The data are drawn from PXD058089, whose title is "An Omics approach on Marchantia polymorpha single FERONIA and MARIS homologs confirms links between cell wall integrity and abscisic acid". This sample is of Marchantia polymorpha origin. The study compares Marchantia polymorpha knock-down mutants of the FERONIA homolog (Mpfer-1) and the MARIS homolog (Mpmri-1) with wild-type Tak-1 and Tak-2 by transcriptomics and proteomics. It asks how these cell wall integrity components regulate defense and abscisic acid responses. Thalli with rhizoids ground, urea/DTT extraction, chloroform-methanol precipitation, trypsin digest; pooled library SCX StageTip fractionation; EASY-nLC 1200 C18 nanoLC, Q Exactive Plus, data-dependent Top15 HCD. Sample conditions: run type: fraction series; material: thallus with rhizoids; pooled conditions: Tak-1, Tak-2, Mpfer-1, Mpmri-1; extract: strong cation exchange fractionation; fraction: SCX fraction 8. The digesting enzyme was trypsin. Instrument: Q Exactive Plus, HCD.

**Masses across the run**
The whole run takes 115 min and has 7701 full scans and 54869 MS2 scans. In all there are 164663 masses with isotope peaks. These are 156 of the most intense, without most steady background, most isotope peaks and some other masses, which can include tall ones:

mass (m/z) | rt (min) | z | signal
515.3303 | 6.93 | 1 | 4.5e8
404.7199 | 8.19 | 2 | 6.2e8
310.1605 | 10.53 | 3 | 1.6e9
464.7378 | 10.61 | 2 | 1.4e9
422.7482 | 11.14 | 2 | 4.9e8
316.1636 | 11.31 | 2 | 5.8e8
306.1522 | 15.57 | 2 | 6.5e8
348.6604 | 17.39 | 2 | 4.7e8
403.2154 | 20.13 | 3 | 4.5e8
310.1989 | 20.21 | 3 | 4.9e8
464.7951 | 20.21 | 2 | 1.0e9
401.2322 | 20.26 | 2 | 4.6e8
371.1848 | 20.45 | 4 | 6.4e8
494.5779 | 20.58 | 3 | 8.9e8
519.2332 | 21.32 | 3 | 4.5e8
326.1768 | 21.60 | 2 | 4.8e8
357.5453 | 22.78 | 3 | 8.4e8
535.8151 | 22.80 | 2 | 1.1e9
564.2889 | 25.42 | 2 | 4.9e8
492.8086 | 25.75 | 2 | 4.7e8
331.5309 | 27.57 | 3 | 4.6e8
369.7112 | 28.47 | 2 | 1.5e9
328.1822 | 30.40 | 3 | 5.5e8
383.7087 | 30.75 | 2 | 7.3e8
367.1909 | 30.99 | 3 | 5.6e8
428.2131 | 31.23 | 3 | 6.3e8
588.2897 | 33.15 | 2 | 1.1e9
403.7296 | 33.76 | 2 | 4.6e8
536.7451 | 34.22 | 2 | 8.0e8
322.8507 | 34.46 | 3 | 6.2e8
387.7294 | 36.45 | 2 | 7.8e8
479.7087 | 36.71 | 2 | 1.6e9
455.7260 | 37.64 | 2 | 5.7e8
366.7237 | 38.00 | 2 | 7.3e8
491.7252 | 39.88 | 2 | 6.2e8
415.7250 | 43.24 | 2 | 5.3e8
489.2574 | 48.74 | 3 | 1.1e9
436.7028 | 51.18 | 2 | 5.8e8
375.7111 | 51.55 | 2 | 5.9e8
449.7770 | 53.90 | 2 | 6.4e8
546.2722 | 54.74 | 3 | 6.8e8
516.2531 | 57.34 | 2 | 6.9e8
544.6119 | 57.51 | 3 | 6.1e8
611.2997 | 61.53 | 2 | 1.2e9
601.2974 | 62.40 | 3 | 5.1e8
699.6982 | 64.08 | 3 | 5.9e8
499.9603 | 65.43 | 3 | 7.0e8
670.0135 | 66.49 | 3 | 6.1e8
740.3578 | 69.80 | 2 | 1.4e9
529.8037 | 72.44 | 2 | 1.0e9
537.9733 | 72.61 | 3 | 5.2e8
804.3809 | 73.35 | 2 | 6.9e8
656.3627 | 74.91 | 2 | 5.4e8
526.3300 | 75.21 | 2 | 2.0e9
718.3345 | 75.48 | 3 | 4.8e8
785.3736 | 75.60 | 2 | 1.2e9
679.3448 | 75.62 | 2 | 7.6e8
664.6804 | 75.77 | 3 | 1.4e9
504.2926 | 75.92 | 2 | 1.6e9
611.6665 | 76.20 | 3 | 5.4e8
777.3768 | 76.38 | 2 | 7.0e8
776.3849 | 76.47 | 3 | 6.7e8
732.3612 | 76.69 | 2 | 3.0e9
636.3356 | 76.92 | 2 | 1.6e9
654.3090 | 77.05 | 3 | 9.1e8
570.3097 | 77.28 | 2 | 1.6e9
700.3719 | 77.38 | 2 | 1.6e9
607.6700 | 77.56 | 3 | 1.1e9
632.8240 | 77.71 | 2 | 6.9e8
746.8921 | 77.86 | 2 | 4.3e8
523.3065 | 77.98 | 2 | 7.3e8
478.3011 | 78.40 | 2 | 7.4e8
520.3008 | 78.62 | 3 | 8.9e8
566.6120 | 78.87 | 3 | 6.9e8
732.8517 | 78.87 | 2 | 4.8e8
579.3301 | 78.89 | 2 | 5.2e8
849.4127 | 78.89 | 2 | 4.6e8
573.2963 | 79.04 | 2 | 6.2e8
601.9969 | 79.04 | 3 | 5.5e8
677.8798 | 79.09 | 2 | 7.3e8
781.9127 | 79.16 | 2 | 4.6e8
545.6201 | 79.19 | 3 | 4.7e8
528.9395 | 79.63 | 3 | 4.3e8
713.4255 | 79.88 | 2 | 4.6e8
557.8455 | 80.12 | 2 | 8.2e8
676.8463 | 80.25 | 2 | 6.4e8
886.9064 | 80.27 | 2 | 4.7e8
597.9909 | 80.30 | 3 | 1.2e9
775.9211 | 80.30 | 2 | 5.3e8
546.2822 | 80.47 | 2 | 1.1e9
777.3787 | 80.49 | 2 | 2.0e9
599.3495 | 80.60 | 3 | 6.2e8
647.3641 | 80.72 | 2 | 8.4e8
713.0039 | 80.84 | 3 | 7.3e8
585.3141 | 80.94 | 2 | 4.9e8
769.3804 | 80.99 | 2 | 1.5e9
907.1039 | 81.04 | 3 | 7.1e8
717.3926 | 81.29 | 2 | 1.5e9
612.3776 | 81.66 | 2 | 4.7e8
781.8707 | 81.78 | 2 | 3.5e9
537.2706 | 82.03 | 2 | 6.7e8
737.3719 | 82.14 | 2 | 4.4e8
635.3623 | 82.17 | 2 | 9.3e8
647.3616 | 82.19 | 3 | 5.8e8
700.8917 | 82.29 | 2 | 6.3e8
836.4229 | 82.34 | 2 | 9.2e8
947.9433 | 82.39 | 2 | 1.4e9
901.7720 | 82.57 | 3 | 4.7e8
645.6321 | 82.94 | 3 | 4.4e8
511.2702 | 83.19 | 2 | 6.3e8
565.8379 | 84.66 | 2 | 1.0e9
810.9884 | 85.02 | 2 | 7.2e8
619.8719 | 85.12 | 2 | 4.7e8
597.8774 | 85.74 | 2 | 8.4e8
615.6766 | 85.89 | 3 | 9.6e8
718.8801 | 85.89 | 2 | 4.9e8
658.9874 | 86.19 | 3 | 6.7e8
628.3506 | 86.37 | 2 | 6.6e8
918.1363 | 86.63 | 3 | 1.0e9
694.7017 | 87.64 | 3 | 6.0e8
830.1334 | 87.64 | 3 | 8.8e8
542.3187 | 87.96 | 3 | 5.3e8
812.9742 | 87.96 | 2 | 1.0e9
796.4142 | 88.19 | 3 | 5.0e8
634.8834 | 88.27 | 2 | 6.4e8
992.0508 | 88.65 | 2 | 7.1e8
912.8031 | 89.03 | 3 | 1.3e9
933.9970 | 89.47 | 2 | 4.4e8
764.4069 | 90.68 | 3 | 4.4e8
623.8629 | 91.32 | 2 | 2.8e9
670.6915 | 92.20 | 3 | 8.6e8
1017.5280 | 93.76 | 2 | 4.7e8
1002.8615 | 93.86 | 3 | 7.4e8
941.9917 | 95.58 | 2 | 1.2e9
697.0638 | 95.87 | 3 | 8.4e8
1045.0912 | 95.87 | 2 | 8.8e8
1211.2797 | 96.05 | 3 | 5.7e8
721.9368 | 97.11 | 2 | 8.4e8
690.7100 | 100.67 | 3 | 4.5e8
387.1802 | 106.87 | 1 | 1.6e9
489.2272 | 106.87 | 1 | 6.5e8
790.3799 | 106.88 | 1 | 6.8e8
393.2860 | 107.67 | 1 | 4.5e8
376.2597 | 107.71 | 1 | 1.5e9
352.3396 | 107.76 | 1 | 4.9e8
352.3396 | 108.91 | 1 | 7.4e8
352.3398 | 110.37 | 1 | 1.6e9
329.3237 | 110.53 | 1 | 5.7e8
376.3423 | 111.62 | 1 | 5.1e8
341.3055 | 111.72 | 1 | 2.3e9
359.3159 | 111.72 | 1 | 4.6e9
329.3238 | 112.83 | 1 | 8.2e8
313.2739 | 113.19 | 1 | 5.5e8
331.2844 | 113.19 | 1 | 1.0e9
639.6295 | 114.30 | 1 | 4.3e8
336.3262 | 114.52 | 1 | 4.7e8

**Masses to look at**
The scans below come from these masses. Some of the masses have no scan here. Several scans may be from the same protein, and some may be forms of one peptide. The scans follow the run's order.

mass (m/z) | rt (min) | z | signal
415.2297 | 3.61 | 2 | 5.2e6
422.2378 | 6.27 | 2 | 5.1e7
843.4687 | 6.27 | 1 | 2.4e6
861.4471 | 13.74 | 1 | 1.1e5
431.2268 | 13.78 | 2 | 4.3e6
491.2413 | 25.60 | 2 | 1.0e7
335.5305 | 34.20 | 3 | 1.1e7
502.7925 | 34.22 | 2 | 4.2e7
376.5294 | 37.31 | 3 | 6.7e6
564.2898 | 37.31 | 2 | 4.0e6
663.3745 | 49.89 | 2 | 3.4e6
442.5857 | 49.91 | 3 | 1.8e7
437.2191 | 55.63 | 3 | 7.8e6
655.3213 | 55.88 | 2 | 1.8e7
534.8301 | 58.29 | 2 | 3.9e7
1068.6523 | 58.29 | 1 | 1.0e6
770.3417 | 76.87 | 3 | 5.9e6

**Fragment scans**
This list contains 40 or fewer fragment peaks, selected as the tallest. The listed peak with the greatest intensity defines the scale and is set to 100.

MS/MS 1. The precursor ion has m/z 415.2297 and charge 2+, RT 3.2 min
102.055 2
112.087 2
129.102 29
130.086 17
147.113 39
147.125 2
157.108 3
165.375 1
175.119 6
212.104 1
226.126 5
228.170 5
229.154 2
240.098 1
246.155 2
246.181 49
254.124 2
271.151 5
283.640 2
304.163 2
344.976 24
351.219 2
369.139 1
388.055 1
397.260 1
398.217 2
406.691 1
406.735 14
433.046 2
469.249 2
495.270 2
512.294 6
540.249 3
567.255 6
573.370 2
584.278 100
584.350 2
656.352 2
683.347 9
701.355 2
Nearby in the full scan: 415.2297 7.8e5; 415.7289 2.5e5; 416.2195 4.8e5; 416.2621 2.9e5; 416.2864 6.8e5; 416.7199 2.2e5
Annotated peaks: 147.113 [y1], 246.181 [y2], 271.151 [b2], 469.249 [b4], 584.278 [b5], 683.347 [b6], 129.102 [y1-H2O], 130.086 [y1-NH3], 228.170 [y2-H2O], 229.154 [y2-NH3], 254.124 [b2-NH3], 226.126 [b4-H2O 2+], 567.255 [b5-NH3], 283.640 [b5-H2O 2+], 212.104 [int NP], 112.087 [Imm-R-NH3]
Proposed peptide: RNPTDVK
Confidence: almost certain, 99%
Protein: STI1 domain-containing protein (AXG93_2953s1090, A0A176WLB3)

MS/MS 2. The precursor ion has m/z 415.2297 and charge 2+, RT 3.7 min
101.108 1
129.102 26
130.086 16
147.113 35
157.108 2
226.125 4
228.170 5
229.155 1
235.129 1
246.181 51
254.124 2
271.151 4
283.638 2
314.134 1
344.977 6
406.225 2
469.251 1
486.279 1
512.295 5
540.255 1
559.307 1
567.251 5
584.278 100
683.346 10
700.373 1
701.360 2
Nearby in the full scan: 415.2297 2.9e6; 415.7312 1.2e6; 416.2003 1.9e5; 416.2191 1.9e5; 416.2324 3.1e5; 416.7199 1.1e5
The same precursor as scan 1. Shared peaks include that scan's b2, b4, b5, b6, y1 and y2.
Annotated peaks: 147.113 [y1], 246.181 [y2], 559.307 [y5], 271.151 [b2], 469.251 [b4], 235.129 [b4 2+], 584.278 [b5], 683.346 [b6], 129.102 [y1-H2O], 130.086 [y1-NH3], 228.170 [y2-H2O], 229.155 [y2-NH3], 254.124 [b2-NH3], 226.125 [b4-H2O 2+], 567.251 [b5-NH3], 283.638 [b5-H2O 2+], 406.225 [precursor-H2O 2+], 314.134 [int PTD], 101.108 [Imm-K]
Proposed peptide: RNPTDVK
Confidence: almost certain, 99%
Protein: STI1 domain-containing protein (AXG93_2953s1090, A0A176WLB3)

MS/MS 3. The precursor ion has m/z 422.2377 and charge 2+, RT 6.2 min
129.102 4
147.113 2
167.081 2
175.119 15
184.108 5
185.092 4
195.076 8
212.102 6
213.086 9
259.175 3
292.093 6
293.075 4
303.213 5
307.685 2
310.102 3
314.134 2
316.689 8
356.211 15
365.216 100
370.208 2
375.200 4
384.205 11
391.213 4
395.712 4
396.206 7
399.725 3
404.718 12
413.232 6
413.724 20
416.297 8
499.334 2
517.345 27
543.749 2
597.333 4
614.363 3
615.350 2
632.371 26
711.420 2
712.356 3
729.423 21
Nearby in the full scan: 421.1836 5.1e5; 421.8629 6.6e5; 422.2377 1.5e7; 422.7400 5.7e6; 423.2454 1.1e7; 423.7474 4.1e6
Annotated peaks: 175.119 [y1], 303.213 [y2], 416.297 [y3], 517.345 [y4], 259.175 [y4 2+], 632.371 [y5], 316.689 [y5 2+], 729.423 [y6], 365.216 [y6 2+], 212.102 [b2], 499.334 [y4-H2O], 614.363 [y5-H2O], 615.350 [y5-NH3], 307.685 [y5-H2O 2+], 711.420 [y6-H2O], 356.211 [y6-H2O 2+], 195.076 [b2-NH3], 310.102 [b3-NH3], 184.108 [a2], 413.232 [precursor-H2O 2+], 413.724 [precursor-NH3 2+], 185.092 [int PD-CO], 213.086 [int PD], 314.134 [int PDT]
Proposed peptide: NPDTLKR
Confidence: almost certain, 99%
Protein: STI1 domain-containing protein (AXG93_2953s1090, A0A176WLB3)

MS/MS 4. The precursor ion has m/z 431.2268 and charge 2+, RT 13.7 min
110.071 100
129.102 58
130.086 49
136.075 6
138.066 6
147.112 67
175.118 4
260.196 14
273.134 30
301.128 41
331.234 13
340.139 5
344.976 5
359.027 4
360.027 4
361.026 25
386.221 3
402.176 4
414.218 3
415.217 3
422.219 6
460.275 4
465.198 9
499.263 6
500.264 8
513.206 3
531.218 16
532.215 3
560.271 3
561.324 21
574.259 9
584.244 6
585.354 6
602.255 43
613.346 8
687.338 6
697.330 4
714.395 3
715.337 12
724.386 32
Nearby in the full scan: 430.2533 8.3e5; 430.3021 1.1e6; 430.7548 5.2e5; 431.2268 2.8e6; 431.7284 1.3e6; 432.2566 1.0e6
Annotated peaks: 147.112 [y1], 260.196 [y2], 331.234 [y3], 460.275 [y4], 561.324 [y5], 724.386 [y6], 301.128 [b2], 402.176 [b3], 531.218 [b4], 602.255 [b5], 715.337 [b6], 129.102 [y1-H2O], 130.086 [y1-NH3], 513.206 [b4-H2O], 584.244 [b5-H2O], 697.330 [b6-H2O], 273.134 [a2], 574.259 [a5], 422.219 [precursor-H2O 2+], 415.217 [int TEAL], 465.198 [int YTEA], 110.071 [Imm-H], 136.075 [Imm-Y]
Proposed peptide: HYTEALK
Confidence: almost certain, 99%
Protein: STI1 domain-containing protein (AXG93_2953s1090, A0A176WLB3)

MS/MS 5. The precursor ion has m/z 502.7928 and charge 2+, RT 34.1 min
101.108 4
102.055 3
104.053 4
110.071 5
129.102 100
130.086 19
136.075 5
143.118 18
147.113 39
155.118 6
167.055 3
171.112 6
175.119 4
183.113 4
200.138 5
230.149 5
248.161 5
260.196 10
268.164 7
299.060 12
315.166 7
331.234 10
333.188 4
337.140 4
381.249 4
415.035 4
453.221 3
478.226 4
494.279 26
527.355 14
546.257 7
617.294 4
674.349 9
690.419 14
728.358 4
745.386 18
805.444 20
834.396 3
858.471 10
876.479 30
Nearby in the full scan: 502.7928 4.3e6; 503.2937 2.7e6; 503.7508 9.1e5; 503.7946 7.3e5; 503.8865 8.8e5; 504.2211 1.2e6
Annotated peaks: 147.113 [y1], 260.196 [y2], 331.234 [y3], 527.355 [y5], 690.419 [y6], 805.444 [y7], 876.479 [y8], 200.138 [b2], 315.166 [b3], 478.226 [b4], 674.349 [b6], 745.386 [b7], 858.471 [b8], 129.102 [y1-H2O], 130.086 [y1-NH3], 183.113 [b2-NH3], 728.358 [b7-NH3], 101.108 [a1], 494.279 [precursor-NH3 2+], 143.118 [int VA-CO], 171.112 [int VA], 268.164 [int PVA], 381.249 [int PVAI], 136.075 [Imm-Y]
Proposed peptide: KADYPVAIK
Confidence: almost certain, 99%
Protein: STI1 domain-containing protein (AXG93_2953s1090, A0A176WLB3)

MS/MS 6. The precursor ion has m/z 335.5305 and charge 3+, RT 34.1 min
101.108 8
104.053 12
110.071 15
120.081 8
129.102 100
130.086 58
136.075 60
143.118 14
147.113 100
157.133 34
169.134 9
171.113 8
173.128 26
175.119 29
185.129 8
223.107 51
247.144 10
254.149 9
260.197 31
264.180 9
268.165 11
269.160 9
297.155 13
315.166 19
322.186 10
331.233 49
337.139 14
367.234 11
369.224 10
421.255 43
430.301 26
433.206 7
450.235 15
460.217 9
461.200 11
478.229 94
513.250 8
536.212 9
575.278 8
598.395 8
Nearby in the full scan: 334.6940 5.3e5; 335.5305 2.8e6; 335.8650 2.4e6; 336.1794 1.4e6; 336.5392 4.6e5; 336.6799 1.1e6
The same neutral mass as scan 5, at another charge and at about the same time. Shared peaks include scan 5's b3, b4, y1, y2 and y3.
Annotated peaks: 147.113 [y1], 260.197 [y2], 331.233 [y3], 430.301 [y4], 264.180 [y5 2+], 315.166 [b3], 478.229 [b4], 575.278 [b5], 129.102 [y1-H2O], 130.086 [y1-NH3], 297.155 [b3-H2O], 460.217 [b4-H2O], 461.200 [b4-NH3], 101.108 [a1], 450.235 [a4], 143.118 [int VA-CO], 157.133 [int AI-CO], 171.113 [int VA], 185.129 [int AI], 268.165 [int PVA], 136.075 [Imm-Y]
Proposed peptide: KADYPVAIK
Confidence: almost certain, 99%
Protein: STI1 domain-containing protein (AXG93_2953s1090, A0A176WLB3)

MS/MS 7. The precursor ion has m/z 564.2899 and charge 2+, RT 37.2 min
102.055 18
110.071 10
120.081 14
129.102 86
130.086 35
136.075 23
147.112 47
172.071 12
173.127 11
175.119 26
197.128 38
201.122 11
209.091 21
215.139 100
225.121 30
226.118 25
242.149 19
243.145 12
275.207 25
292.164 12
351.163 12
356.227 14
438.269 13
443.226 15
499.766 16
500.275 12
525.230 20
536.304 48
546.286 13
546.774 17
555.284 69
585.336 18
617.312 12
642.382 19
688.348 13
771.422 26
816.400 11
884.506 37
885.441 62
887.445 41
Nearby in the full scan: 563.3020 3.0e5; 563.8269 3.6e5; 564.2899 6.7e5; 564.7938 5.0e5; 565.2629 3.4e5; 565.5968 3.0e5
Annotated peaks: 147.112 [y1], 275.207 [y2], 438.269 [y3], 585.336 [y4], 885.441 [y7], 443.226 [y7 2+], 499.766 [y8 2+], 129.102 [y1-H2O], 130.086 [y1-NH3], 225.121 [b2-H2O], 525.230 [b5-H2O], 102.055 [a1], 215.139 [a2], 555.284 [precursor-H2O 2+], 172.071 [int GN], 292.164 [int YK], 120.081 [Imm-F], 136.075 [Imm-Y]
Proposed peptide: ELGNEFYKK
Confidence: almost certain, 99%
Protein: STI1 domain-containing protein (AXG93_2953s1090, A0A176WLB3)
Probable co-eluting peptide: NKIEPLEGVK/2 at m/z 563.83, with 243.145 [b2], 356.227 [b3], 642.382 [y6], 771.422 [y7], 884.506 [y8]

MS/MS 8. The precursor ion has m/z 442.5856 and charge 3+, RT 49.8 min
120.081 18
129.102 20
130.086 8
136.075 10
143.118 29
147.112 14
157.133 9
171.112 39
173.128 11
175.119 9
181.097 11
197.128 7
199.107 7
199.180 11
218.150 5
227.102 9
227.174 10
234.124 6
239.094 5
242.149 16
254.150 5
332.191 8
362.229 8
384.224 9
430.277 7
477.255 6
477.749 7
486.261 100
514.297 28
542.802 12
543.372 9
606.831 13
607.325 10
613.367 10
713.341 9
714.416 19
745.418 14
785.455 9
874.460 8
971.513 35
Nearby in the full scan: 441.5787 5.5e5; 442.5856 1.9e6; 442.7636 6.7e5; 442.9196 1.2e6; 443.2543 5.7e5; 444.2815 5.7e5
Annotated peaks: 147.112 [y1], 332.191 [y3], 745.418 [y7], 874.460 [y8], 971.513 [y9], 486.261 [y9 2+], 542.802 [y10 2+], 606.831 [y12 2+], 171.112 [b2], 242.149 [b3], 129.102 [y1-H2O], 130.086 [y1-NH3], 477.255 [y9-H2O 2+], 477.749 [y9-NH3 2+], 143.118 [a2], 199.107 [int PE-CO], 227.102 [int PE]
Proposed peptide: LGALPEGLKDANK
Confidence: almost certain, 99%
Protein: STI1 domain-containing protein (AXG93_2953s1090, A0A176WLB3)

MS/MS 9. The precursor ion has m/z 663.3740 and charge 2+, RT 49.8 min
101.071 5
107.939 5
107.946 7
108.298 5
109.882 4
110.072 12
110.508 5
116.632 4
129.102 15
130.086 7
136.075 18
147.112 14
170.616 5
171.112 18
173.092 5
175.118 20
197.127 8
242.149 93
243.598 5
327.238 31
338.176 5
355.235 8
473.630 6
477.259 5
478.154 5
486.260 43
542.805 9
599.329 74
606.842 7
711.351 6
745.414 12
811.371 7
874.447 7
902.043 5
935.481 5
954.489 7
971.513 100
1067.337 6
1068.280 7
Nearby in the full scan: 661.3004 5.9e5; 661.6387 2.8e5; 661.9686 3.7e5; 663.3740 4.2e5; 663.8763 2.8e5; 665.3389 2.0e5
Same neutral mass as scan 8, at another charge and at about the same time. The peaks in common include scan 8's b3, y1, y7, y8, y9, y9 2+, y10 2+ and y12 2+.
Annotated peaks: 147.112 [y1], 745.414 [y7], 874.447 [y8], 971.513 [y9], 486.260 [y9 2+], 542.805 [y10 2+], 606.842 [y12 2+], 171.112 [b2], 242.149 [b3], 355.235 [b4], 129.102 [y1-H2O], 130.086 [y1-NH3], 954.489 [y9-NH3], 477.259 [y9-H2O 2+], 327.238 [a4]
Proposed peptide: LGALPEGLKDANK
Confidence: almost certain, 99%
Protein: STI1 domain-containing protein (AXG93_2953s1090, A0A176WLB3)

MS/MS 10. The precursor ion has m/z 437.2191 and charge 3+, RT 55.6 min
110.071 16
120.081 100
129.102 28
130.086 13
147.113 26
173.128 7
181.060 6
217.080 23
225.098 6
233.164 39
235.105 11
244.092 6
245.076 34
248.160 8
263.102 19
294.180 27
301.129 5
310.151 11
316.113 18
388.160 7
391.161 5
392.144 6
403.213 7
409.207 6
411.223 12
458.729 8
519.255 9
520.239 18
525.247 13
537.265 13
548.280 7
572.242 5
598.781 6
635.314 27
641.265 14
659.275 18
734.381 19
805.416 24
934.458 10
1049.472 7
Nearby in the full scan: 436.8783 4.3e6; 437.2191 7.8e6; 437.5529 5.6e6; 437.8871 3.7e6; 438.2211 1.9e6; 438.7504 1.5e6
Annotated peaks: 147.113 [y1], 248.160 [y2], 411.223 [y3], 548.280 [y4], 635.314 [y5], 734.381 [y6], 805.416 [y7], 403.213 [y7 2+], 934.458 [y8], 525.247 [y9 2+], 598.781 [y10 2+], 129.102 [y1-H2O], 130.086 [y1-NH3], 458.729 [y8-H2O 2+], 233.164 [a2], 217.080 [int DE-CO], 225.098 [int SH], 235.105 [int FD-CO], 245.076 [int DE], 263.102 [int FD], 301.129 [int HY], 316.113 [int DEA], 388.160 [int SHY], 392.144 [int FDE], 110.071 [Imm-H], 120.081 [Imm-F]
Proposed peptide: LFDEAVSHYTK
Confidence: almost certain, 99%
Protein: STI1 domain-containing protein (AXG93_2953s1090, A0A176WLB3)
Probable co-eluting peptide: TAHFDSIQDFK/3 at m/z 436.88, with 294.180 [y2], 310.151 [b3], 409.207 [y3], 537.265 [y4], 572.242 [b5], 659.275 [b6]

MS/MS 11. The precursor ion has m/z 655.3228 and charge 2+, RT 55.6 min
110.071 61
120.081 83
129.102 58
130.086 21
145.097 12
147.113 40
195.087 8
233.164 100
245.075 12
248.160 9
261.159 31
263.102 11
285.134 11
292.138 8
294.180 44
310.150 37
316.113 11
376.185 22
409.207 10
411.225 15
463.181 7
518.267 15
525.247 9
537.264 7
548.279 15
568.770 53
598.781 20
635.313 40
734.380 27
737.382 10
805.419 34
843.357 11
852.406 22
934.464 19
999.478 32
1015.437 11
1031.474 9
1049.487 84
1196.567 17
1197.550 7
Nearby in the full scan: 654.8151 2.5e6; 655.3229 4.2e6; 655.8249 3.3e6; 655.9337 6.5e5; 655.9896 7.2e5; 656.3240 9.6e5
Same neutral mass as scan 10, at another charge and at about the same time. The peaks in common include that scan's y3, y4, y5, y6, y7, y8, y9 2+ and y10 2+.
Annotated peaks: 147.113 [y1], 248.160 [y2], 411.225 [y3], 548.279 [y4], 635.313 [y5], 734.380 [y6], 805.419 [y7], 934.464 [y8], 1049.487 [y9], 525.247 [y9 2+], 598.781 [y10 2+], 261.159 [b2], 376.185 [b3], 129.102 [y1-H2O], 130.086 [y1-NH3], 1031.474 [y9-H2O], 233.164 [a2], 245.075 [int DE], 263.102 [int FD], 316.113 [int DEA], 463.181 [int FDEA], 110.071 [Imm-H], 120.081 [Imm-F]
Proposed peptide: LFDEAVSHYTK
Confidence: almost certain, 99%
Protein: STI1 domain-containing protein (AXG93_2953s1090, A0A176WLB3)

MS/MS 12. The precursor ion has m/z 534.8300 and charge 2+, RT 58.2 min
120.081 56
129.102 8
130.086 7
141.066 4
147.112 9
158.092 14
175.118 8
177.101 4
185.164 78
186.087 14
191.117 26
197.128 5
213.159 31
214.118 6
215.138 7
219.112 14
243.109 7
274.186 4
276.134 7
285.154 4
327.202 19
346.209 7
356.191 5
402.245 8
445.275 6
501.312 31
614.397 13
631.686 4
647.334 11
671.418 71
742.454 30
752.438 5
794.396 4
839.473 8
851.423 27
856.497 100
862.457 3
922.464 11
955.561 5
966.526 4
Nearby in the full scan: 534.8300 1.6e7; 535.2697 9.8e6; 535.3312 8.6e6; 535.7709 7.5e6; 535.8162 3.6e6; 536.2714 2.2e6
Annotated peaks: 175.118 [y1], 274.186 [y2], 402.245 [y3], 501.312 [y4], 614.397 [y5], 671.418 [y6], 742.454 [y7], 856.497 [y8], 955.561 [y9], 213.159 [b2], 327.202 [b3], 158.092 [y1-NH3], 839.473 [y8-NH3], 185.164 [a2], 186.087 [int NA], 214.118 [int VN], 243.109 [int NAG], 285.154 [int VNA], 356.191 [int NAGI]
Proposed peptide: LVNAGIVQVR
Confidence: almost certain, 99%
Protein: STI1 domain-containing protein (AXG93_2953s1090, A0A176WLB3)

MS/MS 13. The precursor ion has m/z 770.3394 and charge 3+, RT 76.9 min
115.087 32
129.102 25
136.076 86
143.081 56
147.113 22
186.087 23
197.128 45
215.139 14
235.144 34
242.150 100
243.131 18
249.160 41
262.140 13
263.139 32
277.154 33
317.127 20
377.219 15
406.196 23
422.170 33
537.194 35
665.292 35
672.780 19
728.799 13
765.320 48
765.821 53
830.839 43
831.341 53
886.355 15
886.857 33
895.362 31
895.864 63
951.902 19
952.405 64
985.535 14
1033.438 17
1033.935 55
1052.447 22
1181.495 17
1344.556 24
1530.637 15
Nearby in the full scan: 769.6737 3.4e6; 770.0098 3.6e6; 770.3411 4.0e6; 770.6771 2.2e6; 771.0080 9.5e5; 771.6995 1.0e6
Annotated peaks: 147.113 [y1], 262.140 [y2], 422.170 [y3], 537.194 [y4], 665.292 [y5], 1052.447 [y8], 1181.495 [y9], 1344.556 [y10], 672.780 [y10 2+], 765.320 [y12 2+], 830.839 [y13 2+], 895.362 [y14 2+], 951.902 [y15 2+], 1033.438 [y16 2+], 143.081 [b2], 242.150 [b3], 129.102 [y1-H2O], 886.355 [y14-H2O 2+], 886.857 [y14-NH3 2+], 115.087 [a2], 186.087 [int GQ], 215.139 [int LE-CO], 235.144 [int VY-CO], 243.131 [int LE], 249.160 [int YL-CO], 263.139 [int VY], 277.154 [int YL], 317.127 [int MGQ], 406.196 [int YLE], 136.076 [Imm-Y], 765.821 [y12 2+ isotope], 831.341 [y13 2+ isotope], 895.864 [y14 2+ isotope], 952.405 [y15 2+ isotope], 1033.935 [y16 2+ isotope]
Proposed peptide: AAVYLEMGQYENC(+57.02)IKDC(+57.02)DK picked at isotope +2
Confidence: highly likely, 85%
Alternatives: AAVYLEMGQ(+0.98)YENC(+57.02)IKDC(+57.02)DK picked at isotope +1, less likely, 5%
The 1 Da shift has two readings: isotope or deamidation.
Protein: STI1 domain-containing protein (AXG93_2953s1090, A0A176WLB3)

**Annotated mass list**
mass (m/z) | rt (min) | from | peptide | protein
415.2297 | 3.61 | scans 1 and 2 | RNPTDVK | STI1 domain-containing protein (A0A176WLB3)
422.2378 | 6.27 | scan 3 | NPDTLKR | STI1 domain-containing protein (A0A176WLB3)
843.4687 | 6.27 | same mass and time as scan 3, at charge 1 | NPDTLKR | STI1 domain-containing protein (A0A176WLB3)
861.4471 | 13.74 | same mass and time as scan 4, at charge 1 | HYTEALK | STI1 domain-containing protein (A0A176WLB3)
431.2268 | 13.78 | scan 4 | HYTEALK | STI1 domain-containing protein (A0A176WLB3)
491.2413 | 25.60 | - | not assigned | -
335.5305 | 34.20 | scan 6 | KADYPVAIK | STI1 domain-containing protein (A0A176WLB3)
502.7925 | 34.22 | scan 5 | KADYPVAIK | STI1 domain-containing protein (A0A176WLB3)
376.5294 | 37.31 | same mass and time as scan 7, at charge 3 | ELGNEFYKK | STI1 domain-containing protein (A0A176WLB3)
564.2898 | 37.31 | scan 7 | ELGNEFYKK | STI1 domain-containing protein (A0A176WLB3)
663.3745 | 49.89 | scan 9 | LGALPEGLKDANK | STI1 domain-containing protein (A0A176WLB3)
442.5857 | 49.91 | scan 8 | LGALPEGLKDANK | STI1 domain-containing protein (A0A176WLB3)
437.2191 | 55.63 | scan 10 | LFDEAVSHYTK | STI1 domain-containing protein (A0A176WLB3)
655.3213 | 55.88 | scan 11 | LFDEAVSHYTK | STI1 domain-containing protein (A0A176WLB3)
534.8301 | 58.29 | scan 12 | LVNAGIVQVR | STI1 domain-containing protein (A0A176WLB3)
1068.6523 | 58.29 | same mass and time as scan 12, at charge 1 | LVNAGIVQVR | STI1 domain-containing protein (A0A176WLB3)
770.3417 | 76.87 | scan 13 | AAVYLEMGQYENC(+57.02)IKDC(+57.02)DK picked at isotope +2 | STI1 domain-containing protein (A0A176WLB3)

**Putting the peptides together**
- Scans 1, 2, 3, 4, 5, 6, 7, 8, 9, 10, 11, 12 and 13: 9 peptides of STI1 domain-containing protein (AXG93_2953s1090, A0A176WLB3). These scans cover residues 404-412, 414-424, 440-458, 510-516, 551-573, 585-597 and 726-735 of its 735 residues.